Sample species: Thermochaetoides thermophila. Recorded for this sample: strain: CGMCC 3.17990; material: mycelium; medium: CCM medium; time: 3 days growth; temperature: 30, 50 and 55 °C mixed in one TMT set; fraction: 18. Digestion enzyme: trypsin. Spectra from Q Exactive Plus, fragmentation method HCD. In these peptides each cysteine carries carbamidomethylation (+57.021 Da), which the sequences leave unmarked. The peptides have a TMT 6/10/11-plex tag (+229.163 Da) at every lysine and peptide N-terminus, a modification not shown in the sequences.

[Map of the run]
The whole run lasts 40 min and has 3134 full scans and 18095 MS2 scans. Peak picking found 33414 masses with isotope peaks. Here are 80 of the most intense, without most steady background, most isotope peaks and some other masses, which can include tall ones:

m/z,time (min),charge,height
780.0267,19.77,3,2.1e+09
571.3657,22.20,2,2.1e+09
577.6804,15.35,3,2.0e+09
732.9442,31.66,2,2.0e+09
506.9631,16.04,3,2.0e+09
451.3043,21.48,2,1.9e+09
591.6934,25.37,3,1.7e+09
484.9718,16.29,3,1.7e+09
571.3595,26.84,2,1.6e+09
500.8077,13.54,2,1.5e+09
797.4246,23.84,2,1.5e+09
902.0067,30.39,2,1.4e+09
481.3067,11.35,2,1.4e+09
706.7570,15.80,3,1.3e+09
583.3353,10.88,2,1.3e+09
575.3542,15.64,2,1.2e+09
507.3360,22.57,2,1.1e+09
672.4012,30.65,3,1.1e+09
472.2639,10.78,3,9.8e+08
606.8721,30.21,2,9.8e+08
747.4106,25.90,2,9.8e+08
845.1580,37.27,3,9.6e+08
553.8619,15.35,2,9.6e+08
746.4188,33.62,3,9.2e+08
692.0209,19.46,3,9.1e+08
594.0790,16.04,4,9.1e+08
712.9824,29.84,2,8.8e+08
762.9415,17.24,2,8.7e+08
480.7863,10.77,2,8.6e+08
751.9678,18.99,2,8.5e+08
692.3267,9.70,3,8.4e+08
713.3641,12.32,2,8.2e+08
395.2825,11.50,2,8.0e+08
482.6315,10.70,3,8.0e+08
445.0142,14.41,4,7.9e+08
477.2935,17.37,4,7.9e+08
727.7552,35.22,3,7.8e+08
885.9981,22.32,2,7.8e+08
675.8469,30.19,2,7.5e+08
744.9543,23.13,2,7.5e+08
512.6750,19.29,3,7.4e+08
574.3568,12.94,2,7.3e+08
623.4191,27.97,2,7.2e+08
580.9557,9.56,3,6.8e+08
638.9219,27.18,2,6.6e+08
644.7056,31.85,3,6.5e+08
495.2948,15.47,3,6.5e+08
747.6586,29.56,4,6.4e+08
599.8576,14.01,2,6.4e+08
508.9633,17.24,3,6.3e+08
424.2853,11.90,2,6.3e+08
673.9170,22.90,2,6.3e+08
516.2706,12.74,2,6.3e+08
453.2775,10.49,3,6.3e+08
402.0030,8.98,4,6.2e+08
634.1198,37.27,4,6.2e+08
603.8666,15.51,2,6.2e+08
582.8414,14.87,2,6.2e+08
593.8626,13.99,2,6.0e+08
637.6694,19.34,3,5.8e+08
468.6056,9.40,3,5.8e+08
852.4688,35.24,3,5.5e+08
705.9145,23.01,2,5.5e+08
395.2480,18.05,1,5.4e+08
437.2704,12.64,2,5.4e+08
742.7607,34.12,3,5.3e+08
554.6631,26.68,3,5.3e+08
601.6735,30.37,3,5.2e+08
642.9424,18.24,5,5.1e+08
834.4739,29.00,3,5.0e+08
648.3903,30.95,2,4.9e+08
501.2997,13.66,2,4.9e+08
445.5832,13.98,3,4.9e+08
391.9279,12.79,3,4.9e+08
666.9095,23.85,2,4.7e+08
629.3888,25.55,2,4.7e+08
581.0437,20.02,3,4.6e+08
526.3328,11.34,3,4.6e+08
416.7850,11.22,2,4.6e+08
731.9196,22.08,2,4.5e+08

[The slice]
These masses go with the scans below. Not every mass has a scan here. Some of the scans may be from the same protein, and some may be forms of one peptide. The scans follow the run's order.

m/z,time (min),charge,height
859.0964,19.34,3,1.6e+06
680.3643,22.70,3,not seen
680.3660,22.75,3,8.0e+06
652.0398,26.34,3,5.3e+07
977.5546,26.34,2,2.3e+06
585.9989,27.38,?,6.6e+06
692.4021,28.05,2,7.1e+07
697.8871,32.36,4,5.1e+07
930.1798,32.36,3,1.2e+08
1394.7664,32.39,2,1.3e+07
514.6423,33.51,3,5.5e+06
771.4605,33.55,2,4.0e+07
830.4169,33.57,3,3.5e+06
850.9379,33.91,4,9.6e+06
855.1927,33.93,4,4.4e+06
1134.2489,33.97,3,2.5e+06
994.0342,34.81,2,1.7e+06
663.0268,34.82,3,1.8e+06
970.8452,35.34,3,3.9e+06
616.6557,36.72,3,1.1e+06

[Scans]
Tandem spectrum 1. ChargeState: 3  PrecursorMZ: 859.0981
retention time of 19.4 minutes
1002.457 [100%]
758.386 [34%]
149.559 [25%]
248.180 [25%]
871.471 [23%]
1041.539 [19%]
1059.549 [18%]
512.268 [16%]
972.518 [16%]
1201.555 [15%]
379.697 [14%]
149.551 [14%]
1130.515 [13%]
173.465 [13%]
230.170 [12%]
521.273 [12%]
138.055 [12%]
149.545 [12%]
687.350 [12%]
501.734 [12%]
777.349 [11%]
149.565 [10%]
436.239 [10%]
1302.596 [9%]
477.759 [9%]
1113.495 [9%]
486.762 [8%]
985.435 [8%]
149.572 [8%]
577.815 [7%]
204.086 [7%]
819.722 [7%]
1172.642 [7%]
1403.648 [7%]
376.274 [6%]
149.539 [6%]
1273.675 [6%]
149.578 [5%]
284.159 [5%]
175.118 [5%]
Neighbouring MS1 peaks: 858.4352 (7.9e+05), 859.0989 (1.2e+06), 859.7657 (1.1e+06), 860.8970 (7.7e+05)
Peak annotations:
175.118 → y1
777.349 → y7
1002.457 → y9
501.734 → y9²⁺
1130.515 → y10
1201.555 → y11
1302.596 → y12
1403.648 → y13
687.350 → b5
758.386 → b6
871.471 → b7
972.518 → b8
1059.549 → b9
1172.642 → b10
1273.675 → b11
985.435 → y9-NH3
1113.495 → y10-NH3
1041.539 → b9-H2O
230.170 → tag ion
Likeliest peptide: PSGSEALTSLTTAQPQSNNASER (prob. 99%)
Source protein: Calcium-transporting ATPase (CTHT_0049840, G0SBD2, Chaetomium thermophilum)

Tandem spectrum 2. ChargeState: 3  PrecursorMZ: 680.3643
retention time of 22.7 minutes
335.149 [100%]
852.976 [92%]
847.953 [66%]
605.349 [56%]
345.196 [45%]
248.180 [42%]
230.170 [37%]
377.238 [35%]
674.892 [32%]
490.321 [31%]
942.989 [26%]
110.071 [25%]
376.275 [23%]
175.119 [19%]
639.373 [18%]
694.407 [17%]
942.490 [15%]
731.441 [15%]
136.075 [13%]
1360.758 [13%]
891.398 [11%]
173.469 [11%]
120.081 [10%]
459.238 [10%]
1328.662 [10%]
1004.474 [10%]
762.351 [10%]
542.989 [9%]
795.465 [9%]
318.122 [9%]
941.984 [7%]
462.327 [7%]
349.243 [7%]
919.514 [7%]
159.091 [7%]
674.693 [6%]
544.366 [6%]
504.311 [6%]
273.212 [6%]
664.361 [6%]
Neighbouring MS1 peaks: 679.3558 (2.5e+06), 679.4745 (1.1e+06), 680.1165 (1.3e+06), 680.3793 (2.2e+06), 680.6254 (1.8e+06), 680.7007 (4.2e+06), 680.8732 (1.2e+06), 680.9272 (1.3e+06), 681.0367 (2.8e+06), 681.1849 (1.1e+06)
Peak annotations:
175.119 → y1
335.149 → y2
762.351 → y6
891.398 → y7
1004.474 → y8
1328.662 → y11
847.953 → y14²⁺
345.196 → b1
639.373 → b9²⁺
674.892 → b10²⁺
731.441 → b11²⁺
795.465 → b12²⁺
852.976 → b13²⁺
318.122 → y2-NH3
694.407 → b4-NH3
919.514 → b6-NH3
674.693 → p-NH3³⁺
230.170 → tag ion
Likeliest peptide: DPLRPQVIEAIQDCR (prob. 99%)
Source protein: Calcium-transporting ATPase (CTHT_0049840, G0SBD2, Chaetomium thermophilum)

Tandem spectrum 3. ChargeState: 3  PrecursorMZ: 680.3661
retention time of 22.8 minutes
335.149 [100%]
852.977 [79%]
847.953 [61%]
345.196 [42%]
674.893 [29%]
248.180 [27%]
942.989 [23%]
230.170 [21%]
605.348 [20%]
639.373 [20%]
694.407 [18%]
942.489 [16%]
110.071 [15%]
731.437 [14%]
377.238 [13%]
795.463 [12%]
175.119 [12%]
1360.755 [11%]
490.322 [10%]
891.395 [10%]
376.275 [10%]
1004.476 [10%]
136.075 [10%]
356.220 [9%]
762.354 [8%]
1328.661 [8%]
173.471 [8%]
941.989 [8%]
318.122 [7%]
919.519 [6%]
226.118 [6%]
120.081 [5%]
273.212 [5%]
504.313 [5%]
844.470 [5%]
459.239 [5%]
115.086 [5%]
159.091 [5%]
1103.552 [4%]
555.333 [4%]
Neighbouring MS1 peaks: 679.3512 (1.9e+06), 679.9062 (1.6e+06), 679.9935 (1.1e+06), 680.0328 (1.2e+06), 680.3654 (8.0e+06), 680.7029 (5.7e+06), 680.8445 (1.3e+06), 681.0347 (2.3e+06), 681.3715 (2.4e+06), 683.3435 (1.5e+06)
Same precursor as scan 2 and at about the same time. The peaks in common include that scan's b13²⁺, y1, y2, y6, y7, y8, y11 and y14²⁺.
Peak annotations:
175.119 → y1
335.149 → y2
762.354 → y6
891.395 → y7
1004.476 → y8
1103.552 → y9
1328.661 → y11
847.953 → y14²⁺
345.196 → b1
555.333 → b3
356.220 → b4²⁺
639.373 → b9²⁺
674.893 → b10²⁺
731.437 → b11²⁺
795.463 → b12²⁺
852.977 → b13²⁺
318.122 → y2-NH3
694.407 → b4-NH3
919.519 → b6-NH3
844.470 → b13-NH3²⁺
226.118 → int. PQ
230.170 → tag ion
Likeliest peptide: DPLRPQVIEAIQDCR (prob. 99%)
Source protein: Calcium-transporting ATPase (CTHT_0049840, G0SBD2, Chaetomium thermophilum)

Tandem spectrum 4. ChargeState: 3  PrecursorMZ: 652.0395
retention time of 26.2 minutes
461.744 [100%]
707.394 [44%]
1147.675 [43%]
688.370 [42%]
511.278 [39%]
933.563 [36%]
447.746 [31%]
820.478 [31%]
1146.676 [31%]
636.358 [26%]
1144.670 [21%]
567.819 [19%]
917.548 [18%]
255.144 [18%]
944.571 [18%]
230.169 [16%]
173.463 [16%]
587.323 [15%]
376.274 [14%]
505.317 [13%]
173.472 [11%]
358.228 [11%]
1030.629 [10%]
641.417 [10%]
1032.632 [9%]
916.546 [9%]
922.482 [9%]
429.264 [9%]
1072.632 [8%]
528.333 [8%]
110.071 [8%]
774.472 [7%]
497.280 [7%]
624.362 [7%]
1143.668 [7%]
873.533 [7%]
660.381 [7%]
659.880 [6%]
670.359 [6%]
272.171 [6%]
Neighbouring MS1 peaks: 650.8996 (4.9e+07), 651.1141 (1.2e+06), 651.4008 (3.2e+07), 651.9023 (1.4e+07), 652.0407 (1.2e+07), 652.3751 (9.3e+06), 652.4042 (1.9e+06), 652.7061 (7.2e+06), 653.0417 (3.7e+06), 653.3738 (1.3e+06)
Peak annotations:
376.274 → y1
505.317 → y2
636.358 → y3
707.394 → y4
820.478 → y5
933.563 → y6
1032.632 → y7
587.323 → b3
688.370 → b4
922.482 → b6
461.744 → b6²⁺
511.278 → b7²⁺
567.819 → b8²⁺
624.362 → b9²⁺
659.880 → b10²⁺
670.359 → b4-H2O
110.071 → H immonium
230.169 → tag ion
Likeliest peptide: IEDTPHVLLAMEK (prob. 99%)
Source protein: Tryptophan synthase (CTHT_0000630, G0RYU7, Chaetomium thermophilum)
Probably co-isolated: QAVIFAGLPR [z=2] - y2 272.171, b2 429.264, b3 528.333, b4 641.417, y6 660.381, b7 916.546

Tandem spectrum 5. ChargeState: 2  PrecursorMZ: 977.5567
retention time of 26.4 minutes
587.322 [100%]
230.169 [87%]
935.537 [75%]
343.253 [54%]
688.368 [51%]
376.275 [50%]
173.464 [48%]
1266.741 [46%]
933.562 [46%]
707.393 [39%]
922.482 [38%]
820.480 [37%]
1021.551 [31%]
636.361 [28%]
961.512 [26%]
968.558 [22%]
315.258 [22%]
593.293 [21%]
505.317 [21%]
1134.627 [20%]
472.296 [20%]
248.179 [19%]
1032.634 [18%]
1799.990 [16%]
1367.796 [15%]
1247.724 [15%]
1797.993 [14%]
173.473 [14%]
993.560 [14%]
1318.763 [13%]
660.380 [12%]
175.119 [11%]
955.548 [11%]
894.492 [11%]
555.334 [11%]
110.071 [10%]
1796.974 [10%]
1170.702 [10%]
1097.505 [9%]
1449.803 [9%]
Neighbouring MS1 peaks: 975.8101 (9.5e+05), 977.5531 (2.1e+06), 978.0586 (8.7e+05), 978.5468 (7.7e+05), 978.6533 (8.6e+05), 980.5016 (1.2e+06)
The same neutral mass as scan 4, in a different charge state and at about the same time. Recurring here: that scan's b6, y1, y2, y3, y4, y5, y6 and y7.
Peak annotations:
376.275 → y1
505.317 → y2
636.361 → y3
707.393 → y4
820.480 → y5
933.562 → y6
1032.634 → y7
1266.741 → y9
1367.796 → y10
343.253 → b1
472.296 → b2
587.322 → b3
688.368 → b4
922.482 → b6
1021.551 → b7
1134.627 → b8
1247.724 → b9
1318.763 → b10
1449.803 → b11
315.258 → a1
660.380 → a4
894.492 → a6
993.560 → a7
968.558 → p-H2O²⁺
110.071 → H immonium
230.169 → tag ion
Likeliest peptide: IEDTPHVLLAMEK (prob. 99%)
Source protein: Tryptophan synthase (CTHT_0000630, G0RYU7, Chaetomium thermophilum)

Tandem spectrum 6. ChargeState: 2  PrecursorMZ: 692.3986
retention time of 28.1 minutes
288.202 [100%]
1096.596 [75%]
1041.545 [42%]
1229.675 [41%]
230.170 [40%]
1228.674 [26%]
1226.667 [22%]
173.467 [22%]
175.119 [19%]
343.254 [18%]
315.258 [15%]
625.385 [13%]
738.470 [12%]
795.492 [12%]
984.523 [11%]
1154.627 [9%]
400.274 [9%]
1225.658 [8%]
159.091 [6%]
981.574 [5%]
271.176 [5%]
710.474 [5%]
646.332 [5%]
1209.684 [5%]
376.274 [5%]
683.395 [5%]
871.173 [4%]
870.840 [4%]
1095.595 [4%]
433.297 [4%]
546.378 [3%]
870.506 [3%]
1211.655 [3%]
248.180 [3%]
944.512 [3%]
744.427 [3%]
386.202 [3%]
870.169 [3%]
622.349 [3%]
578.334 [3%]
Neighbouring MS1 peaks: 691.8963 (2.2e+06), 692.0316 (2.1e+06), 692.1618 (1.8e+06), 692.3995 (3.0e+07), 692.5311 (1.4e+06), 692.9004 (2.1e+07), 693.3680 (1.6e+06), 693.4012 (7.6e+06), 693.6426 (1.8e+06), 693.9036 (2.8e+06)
Peak annotations:
175.119 → y1
288.202 → y2
646.332 → y5
984.523 → y8
1041.545 → y9
343.254 → b1
400.274 → b2
625.385 → b4
738.470 → b5
795.492 → b6
981.574 → b7
1096.596 → b8
1209.684 → b9
271.176 → y2-NH3
386.202 → y3-NH3
315.258 → a1
710.474 → a5
683.395 → p-H2O²⁺
159.091 → W immonium
230.170 → tag ion
Likeliest peptide: IGPQIGWDLR (prob. 99%)
Source protein: Tryptophan synthase (CTHT_0000630, G0RYU7, Chaetomium thermophilum)

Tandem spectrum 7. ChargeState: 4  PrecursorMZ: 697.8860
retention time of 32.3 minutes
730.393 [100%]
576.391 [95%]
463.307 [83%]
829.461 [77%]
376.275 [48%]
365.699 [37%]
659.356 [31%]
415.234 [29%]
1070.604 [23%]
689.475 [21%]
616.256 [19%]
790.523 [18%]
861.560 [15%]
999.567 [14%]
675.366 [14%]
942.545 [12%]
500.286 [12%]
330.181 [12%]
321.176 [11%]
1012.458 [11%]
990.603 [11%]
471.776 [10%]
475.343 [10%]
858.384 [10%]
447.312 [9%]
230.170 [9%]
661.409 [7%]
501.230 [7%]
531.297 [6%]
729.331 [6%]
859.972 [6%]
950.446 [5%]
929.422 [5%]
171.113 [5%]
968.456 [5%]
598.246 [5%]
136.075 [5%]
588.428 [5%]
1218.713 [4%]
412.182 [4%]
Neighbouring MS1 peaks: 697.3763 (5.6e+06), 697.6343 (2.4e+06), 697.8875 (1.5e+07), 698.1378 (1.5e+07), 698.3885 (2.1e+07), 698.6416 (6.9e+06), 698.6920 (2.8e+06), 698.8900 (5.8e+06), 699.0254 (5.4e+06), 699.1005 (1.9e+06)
Peak annotations:
376.275 → y1
463.307 → y2
576.391 → y3
689.475 → y4
790.523 → y5
861.560 → y6
990.603 → y7
1218.713 → y9
859.972 → y15²⁺
531.297 → b3
659.356 → b4
730.393 → b5
829.461 → b6
942.545 → b7
999.567 → b8
1070.604 → b9
171.113 → int. AV
501.230 → int. PSSSAA
230.170 → tag ion
Likeliest peptide: EATQAVIGAPSSSAADLEATILSK (prob. 99%)
Source protein: Saccharopine dehydrogenase [NADP(+), L-glutamate-forming] (CTHT_0065790, G0SGC1, Chaetomium thermophilum)

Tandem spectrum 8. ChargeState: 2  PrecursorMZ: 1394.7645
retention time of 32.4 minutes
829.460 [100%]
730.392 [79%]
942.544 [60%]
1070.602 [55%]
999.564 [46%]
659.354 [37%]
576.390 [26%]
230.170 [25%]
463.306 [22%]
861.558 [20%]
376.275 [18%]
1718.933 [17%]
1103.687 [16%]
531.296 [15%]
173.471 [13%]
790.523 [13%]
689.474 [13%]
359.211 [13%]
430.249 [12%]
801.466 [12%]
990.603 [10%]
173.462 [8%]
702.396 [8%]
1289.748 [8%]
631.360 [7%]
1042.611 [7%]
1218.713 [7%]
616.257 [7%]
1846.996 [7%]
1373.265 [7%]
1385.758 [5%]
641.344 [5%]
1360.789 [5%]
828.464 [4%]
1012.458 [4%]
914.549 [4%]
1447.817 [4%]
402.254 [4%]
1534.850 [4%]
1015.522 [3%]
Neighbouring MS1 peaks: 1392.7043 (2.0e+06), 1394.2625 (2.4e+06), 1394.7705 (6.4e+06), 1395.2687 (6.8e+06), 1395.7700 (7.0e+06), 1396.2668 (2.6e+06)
Same neutral mass as scan 7, at another charge and at about the same time. Recurring here: scan 7's y1, y2, y3, y4, y5, y6, y7 and y9.
Peak annotations:
376.275 → y1
463.306 → y2
576.390 → y3
689.474 → y4
790.523 → y5
861.558 → y6
990.603 → y7
1103.687 → y8
1218.713 → y9
1289.748 → y10
1360.789 → y11
1447.817 → y12
1534.850 → y13
1718.933 → y15
1846.996 → y17
359.211 → b1
430.249 → b2
531.296 → b3
659.354 → b4
730.392 → b5
829.460 → b6
942.544 → b7
999.564 → b8
1070.602 → b9
641.344 → b4-H2O
402.254 → a2
631.360 → a4
702.396 → a5
801.466 → a6
914.549 → a7
1042.611 → a9
1385.758 → p-H2O²⁺
230.170 → tag ion
Likeliest peptide: EATQAVIGAPSSSAADLEATILSK (prob. 99%)
Source protein: Saccharopine dehydrogenase [NADP(+), L-glutamate-forming] (CTHT_0065790, G0SGC1, Chaetomium thermophilum)

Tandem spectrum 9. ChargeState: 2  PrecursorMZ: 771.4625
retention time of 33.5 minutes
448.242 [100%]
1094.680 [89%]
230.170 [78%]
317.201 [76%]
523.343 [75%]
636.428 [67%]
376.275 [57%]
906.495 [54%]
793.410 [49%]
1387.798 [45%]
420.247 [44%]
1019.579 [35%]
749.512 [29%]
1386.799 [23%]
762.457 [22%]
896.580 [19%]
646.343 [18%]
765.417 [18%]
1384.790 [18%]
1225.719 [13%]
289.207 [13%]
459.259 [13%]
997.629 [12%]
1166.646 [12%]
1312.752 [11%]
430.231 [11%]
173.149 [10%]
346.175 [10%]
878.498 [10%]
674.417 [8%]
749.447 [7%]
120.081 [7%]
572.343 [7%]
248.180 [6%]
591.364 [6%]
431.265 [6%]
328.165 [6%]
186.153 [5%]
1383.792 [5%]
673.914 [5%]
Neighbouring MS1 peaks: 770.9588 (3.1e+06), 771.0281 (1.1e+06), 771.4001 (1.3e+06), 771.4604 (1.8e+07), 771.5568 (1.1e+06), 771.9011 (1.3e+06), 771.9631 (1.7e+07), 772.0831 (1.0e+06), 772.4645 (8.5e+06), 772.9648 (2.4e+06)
Peak annotations:
376.275 → y1
523.343 → y2
636.428 → y3
749.512 → y4
896.580 → y5
997.629 → y6
1094.680 → y7
1225.719 → y8
317.201 → b1
448.242 → b2
646.343 → b4
793.410 → b5
906.495 → b6
1019.579 → b7
1166.646 → b8
430.231 → b2-H2O
289.207 → a1
420.247 → a2
765.417 → a5
878.498 → a6
762.457 → p-H2O²⁺
328.165 → int. PTF-H2O
346.175 → int. PTF
459.259 → int. PTFI
572.343 → int. PTFII
120.081 → F immonium
230.170 → tag ion
Likeliest peptide: SMPTFIIFK (prob. 99%)
Source protein: Thioredoxin (CTHT_0037020, G0S7P1, Chaetomium thermophilum)

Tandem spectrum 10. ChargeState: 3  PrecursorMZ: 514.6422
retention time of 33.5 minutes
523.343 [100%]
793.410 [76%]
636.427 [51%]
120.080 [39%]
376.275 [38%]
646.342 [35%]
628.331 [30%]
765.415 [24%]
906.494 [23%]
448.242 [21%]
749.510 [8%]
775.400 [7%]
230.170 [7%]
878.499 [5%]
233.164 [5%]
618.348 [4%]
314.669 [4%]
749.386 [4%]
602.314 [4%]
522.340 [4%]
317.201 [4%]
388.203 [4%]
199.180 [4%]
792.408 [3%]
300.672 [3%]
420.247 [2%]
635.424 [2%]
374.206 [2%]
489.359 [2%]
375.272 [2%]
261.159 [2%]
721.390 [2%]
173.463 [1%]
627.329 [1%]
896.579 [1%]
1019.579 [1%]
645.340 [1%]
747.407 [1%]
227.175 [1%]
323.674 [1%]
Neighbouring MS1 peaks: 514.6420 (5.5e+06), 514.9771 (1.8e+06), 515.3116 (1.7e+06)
The same neutral mass as scan 9, in a different charge state and at about the same time. Recurring here: scan 9's b5, b6, b7, y1, y2, y3, y4 and y5.
Peak annotations:
376.275 → y1
523.343 → y2
636.427 → y3
749.510 → y4
896.579 → y5
317.201 → b1
448.242 → b2
646.342 → b4
793.410 → b5
906.494 → b6
1019.579 → b7
628.331 → b4-H2O
775.400 → b5-H2O
420.247 → a2
618.348 → a4
765.415 → a5
878.499 → a6
199.180 → int. II-CO
227.175 → int. II
233.164 → int. FI-CO
261.159 → int. FI
120.080 → F immonium
230.170 → tag ion
Likeliest peptide: SMPTFIIFK (prob. 99%)
Source protein: Thioredoxin (CTHT_0037020, G0S7P1, Chaetomium thermophilum)

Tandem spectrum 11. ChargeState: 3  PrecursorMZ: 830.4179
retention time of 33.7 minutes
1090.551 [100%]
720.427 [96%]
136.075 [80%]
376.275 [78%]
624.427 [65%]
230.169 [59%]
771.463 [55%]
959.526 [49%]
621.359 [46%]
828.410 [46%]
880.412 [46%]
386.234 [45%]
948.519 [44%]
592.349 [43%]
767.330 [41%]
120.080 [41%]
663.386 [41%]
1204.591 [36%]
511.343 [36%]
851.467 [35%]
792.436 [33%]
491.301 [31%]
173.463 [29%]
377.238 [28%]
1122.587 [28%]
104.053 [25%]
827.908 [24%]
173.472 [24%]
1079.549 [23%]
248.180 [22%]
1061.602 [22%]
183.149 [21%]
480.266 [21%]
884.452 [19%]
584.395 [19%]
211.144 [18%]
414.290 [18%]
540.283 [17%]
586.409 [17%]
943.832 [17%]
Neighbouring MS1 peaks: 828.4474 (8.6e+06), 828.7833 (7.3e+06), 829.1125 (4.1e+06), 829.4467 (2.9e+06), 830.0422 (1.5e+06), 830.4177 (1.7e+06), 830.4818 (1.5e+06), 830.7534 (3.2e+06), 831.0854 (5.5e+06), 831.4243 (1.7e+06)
Peak annotations:
767.330 → y6
880.412 → y7
1090.551 → y9
1204.591 → y10
511.343 → b3
624.427 → b4
771.463 → b5
959.526 → b7
1122.587 → b8
104.053 → M immonium
136.075 → Y immonium
230.169 → tag ion
Likeliest peptide: APILM[Oxidation]MGYYNPLLNYGEER (prob. 99%)
Source protein: Tryptophan synthase (CTHT_0000630, G0RYU7, Chaetomium thermophilum)

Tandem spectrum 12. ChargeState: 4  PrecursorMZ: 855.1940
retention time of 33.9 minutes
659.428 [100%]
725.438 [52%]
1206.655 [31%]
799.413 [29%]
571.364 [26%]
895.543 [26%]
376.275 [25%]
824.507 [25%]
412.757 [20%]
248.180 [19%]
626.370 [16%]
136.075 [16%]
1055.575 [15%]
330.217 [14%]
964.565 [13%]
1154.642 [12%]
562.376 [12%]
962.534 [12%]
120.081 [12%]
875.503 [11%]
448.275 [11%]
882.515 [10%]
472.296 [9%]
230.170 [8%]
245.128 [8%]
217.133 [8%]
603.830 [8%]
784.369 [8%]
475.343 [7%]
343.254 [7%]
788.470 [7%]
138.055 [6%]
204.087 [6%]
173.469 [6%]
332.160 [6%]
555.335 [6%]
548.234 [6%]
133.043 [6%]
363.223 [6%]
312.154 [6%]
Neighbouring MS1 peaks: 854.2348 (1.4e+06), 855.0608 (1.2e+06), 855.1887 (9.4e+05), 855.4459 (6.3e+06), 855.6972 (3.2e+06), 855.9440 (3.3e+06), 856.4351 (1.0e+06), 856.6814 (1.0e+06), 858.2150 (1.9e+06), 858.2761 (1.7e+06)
Peak annotations:
376.275 → y1
475.343 → y2
562.376 → y3
659.428 → y4
330.217 → y4²⁺
788.470 → y5
875.503 → y6
962.534 → y7
1206.655 → y9
603.830 → y9²⁺
343.254 → b1
555.335 → b3
626.370 → b4
725.438 → b5
824.507 → b6
895.543 → b7
1055.575 → b8
1154.642 → b9
217.133 → int. PF-CO
245.128 → int. PF
332.160 → int. PFS
548.234 → int. PFSSE
120.081 → F immonium
133.043 → C(cam) immonium
136.075 → Y immonium
230.170 → tag ion
Likeliest peptide: LPDAVVACVGGGSNAVGM[Oxidation]FYPFSSEPSVK selected as M+1 (prob. 90%)
Source protein: Tryptophan synthase (CTHT_0000630, G0RYU7, Chaetomium thermophilum)

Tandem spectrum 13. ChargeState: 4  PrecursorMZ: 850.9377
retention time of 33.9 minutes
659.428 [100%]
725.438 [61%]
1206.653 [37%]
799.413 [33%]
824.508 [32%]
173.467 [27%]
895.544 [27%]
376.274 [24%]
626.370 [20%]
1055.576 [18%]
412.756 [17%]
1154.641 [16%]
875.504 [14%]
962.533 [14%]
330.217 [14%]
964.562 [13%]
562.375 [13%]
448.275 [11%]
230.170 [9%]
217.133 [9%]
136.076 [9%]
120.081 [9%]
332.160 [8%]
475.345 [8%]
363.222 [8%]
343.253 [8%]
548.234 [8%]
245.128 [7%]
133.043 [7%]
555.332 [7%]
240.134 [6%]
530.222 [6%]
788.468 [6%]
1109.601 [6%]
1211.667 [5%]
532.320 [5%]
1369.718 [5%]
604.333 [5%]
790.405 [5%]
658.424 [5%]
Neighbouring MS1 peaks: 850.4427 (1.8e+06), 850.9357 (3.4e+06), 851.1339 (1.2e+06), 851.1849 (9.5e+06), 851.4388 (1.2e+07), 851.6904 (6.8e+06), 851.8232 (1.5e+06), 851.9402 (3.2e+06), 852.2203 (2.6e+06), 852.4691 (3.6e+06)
Peak annotations:
376.274 → y1
475.345 → y2
562.375 → y3
659.428 → y4
330.217 → y4²⁺
788.468 → y5
875.504 → y6
962.533 → y7
1109.601 → y8
1206.653 → y9
1369.718 → y10
343.253 → b1
555.332 → b3
626.370 → b4
725.438 → b5
824.508 → b6
895.544 → b7
1055.576 → b8
1154.641 → b9
1211.667 → b10
217.133 → int. PF-CO
245.128 → int. PF
332.160 → int. PFS
548.234 → int. PFSSE
120.081 → F immonium
133.043 → C(cam) immonium
136.076 → Y immonium
230.170 → tag ion
Likeliest peptide: LPDAVVACVGGGSNAVGMFYPFSSEPSVK (prob. 99%)
Source protein: Tryptophan synthase (CTHT_0000630, G0RYU7, Chaetomium thermophilum)

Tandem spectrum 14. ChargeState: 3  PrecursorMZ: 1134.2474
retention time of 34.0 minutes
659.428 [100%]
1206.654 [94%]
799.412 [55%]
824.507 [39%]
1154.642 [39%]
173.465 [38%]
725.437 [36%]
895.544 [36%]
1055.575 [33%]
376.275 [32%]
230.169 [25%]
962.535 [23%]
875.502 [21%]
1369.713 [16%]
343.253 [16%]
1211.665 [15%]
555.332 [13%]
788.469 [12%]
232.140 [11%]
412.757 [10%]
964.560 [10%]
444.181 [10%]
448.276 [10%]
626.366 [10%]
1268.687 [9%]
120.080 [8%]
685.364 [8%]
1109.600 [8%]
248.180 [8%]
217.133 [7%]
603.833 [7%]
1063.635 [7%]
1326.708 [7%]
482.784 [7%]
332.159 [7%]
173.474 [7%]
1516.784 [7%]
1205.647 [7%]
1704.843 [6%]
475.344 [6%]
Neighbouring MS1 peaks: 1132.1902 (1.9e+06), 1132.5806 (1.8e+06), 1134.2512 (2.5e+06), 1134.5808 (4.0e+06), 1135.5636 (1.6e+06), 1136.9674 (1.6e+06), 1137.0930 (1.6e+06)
Same neutral mass as scan 13, at another charge and at about the same time. Recurring here: scan 13's y2, y4, y5, y6, y7, y8, y9 and y10.
Peak annotations:
376.275 → y1
475.344 → y2
659.428 → y4
788.469 → y5
875.502 → y6
962.535 → y7
1109.600 → y8
1206.654 → y9
603.833 → y9²⁺
1369.713 → y10
685.364 → y10²⁺
1516.784 → y11
1704.843 → y13
343.253 → b1
555.332 → b3
626.366 → b4
725.437 → b5
824.507 → b6
895.544 → b7
1055.575 → b8
1154.642 → b9
1211.665 → b10
1268.687 → b11
332.159 → int. PFS
120.080 → F immonium
230.169 → tag ion
Likeliest peptide: LPDAVVACVGGGSNAVGMFYPFSSEPSVK (prob. 99%)
Source protein: Tryptophan synthase (CTHT_0000630, G0RYU7, Chaetomium thermophilum)

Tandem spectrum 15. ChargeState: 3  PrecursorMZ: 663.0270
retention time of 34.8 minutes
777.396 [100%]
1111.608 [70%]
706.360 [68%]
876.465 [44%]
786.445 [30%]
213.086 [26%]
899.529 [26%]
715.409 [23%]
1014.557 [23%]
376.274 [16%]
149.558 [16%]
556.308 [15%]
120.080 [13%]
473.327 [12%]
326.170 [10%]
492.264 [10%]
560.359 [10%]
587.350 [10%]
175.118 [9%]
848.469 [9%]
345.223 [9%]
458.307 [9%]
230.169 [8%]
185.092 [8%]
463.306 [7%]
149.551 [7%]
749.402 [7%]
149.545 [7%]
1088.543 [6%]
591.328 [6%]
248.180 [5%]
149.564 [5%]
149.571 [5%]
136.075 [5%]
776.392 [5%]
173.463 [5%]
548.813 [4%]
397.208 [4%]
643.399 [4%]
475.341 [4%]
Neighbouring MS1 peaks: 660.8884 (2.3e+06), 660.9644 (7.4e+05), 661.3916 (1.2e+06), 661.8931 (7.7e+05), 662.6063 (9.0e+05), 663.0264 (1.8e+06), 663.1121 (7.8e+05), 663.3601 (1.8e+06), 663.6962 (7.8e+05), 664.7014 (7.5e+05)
Peak annotations:
175.118 → y1
345.223 → y3
458.307 → y4
587.350 → y5
715.409 → y6
786.445 → y7
899.529 → y8
1014.557 → y9
1111.608 → y10
556.308 → y10²⁺
492.264 → b2
591.328 → b3
706.360 → b4
777.396 → b5
876.465 → b6
1088.543 → b8
749.402 → a5
848.469 → a6
185.092 → int. PD-CO
213.086 → int. PD
326.170 → int. PDL
397.208 → int. PDLA
120.080 → F immonium
230.169 → tag ion
Likeliest peptide: FDVDAVPDLAQELGIR (prob. 99%)
Source protein: Thioredoxin (CTHT_0037020, G0S7P1, Chaetomium thermophilum)

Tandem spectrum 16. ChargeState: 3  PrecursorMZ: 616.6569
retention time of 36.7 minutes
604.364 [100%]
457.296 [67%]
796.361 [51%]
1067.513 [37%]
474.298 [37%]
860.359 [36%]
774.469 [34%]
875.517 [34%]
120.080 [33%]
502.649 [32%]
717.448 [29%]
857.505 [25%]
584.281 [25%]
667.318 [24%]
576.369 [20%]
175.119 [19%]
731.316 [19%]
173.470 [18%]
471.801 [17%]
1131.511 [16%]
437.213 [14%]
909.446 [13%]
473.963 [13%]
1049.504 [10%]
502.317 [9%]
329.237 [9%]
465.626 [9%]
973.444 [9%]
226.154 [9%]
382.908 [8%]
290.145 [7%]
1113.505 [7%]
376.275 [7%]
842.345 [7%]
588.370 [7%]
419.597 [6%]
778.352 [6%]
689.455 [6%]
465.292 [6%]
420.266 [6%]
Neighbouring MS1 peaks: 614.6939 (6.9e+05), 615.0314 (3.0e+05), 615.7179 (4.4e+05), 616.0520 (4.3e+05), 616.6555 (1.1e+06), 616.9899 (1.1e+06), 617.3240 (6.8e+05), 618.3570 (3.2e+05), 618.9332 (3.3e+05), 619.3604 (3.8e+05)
Peak annotations:
175.119 → y1
290.145 → y2
437.213 → y3
584.281 → y4
731.316 → y5
860.359 → y6
973.444 → y7
1131.511 → y9
329.237 → b1
457.296 → b2
604.364 → b3
717.448 → b4
774.469 → b5
875.517 → b6
667.318 → y5-CH4SO
796.361 → y6-CH4SO
842.345 → y6-H2O
909.446 → y7-CH4SO
1067.513 → y9-CH4SO
1113.505 → y9-H2O
857.505 → b6-H2O
576.369 → a3
689.455 → a4
120.080 → F immonium
Likeliest peptide: VQFIGTIEM[Oxidation]FFDR (prob. 99%)
Source protein: Vacuolar protein sorting-associated protein 26-like protein (CTHT_0009750, G0S0E6, Chaetomium thermophilum)

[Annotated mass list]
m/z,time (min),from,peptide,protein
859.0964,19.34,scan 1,PSGSEALTSLTTAQPQSNNASER,Calcium-transporting ATPase (G0SBD2)
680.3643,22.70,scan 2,DPLRPQVIEAIQDCR,Calcium-transporting ATPase (G0SBD2)
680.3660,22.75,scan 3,DPLRPQVIEAIQDCR,Calcium-transporting ATPase (G0SBD2)
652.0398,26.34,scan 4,IEDTPHVLLAMEK,Tryptophan synthase (G0RYU7)
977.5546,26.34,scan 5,IEDTPHVLLAMEK,Tryptophan synthase (G0RYU7)
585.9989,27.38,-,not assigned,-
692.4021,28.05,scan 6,IGPQIGWDLR,Tryptophan synthase (G0RYU7)
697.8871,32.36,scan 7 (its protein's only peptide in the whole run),EATQAVIGAPSSSAADLEATILSK,"Saccharopine dehydrogenase [NADP(+), L-glutamate-forming] (G0SGC1) (rests on one peptide)"
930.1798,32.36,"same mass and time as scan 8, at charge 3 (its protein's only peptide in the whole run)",EATQAVIGAPSSSAADLEATILSK,"Saccharopine dehydrogenase [NADP(+), L-glutamate-forming] (G0SGC1) (rests on one peptide)"
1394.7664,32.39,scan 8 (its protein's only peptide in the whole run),EATQAVIGAPSSSAADLEATILSK,"Saccharopine dehydrogenase [NADP(+), L-glutamate-forming] (G0SGC1) (rests on one peptide)"
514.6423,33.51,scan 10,SMPTFIIFK,Thioredoxin (G0S7P1)
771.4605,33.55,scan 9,SMPTFIIFK,Thioredoxin (G0S7P1)
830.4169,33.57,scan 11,APILM[Oxidation]MGYYNPLLNYGEER,Tryptophan synthase (G0RYU7)
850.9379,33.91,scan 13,LPDAVVACVGGGSNAVGMFYPFSSEPSVK,Tryptophan synthase (G0RYU7)
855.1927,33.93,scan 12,LPDAVVACVGGGSNAVGM[Oxidation]FYPFSSEPSVK selected as M+1,Tryptophan synthase (G0RYU7)
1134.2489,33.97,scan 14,LPDAVVACVGGGSNAVGMFYPFSSEPSVK,Tryptophan synthase (G0RYU7)
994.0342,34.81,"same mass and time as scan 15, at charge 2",FDVDAVPDLAQELGIR,Thioredoxin (G0S7P1)
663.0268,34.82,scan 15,FDVDAVPDLAQELGIR,Thioredoxin (G0S7P1)
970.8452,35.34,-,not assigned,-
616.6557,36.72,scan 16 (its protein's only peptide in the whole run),VQFIGTIEM[Oxidation]FFDR,Vacuolar protein sorting-associated protein 26-like protein (G0S0E6) (rests on one peptide)

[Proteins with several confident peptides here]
- Scans 1, 2 and 3: 2 peptides of Calcium-transporting ATPase (CTHT_0049840, G0SBD2, Chaetomium thermophilum). These scans cover residues 2-24 and 736-750 of its 1222 residues.
- Scans 4, 5, 6, 11, 12, 13 and 14: 4 peptides of Tryptophan synthase (CTHT_0000630, G0RYU7, Chaetomium thermophilum). These scans cover residues 30-42, 95-113, 524-552 and 694-703 of its 704 residues.
- Scans 9, 10 and 15: 2 peptides of Thioredoxin (CTHT_0037020, G0S7P1, Chaetomium thermophilum). These scans cover residues 59-83 of its 109 residues.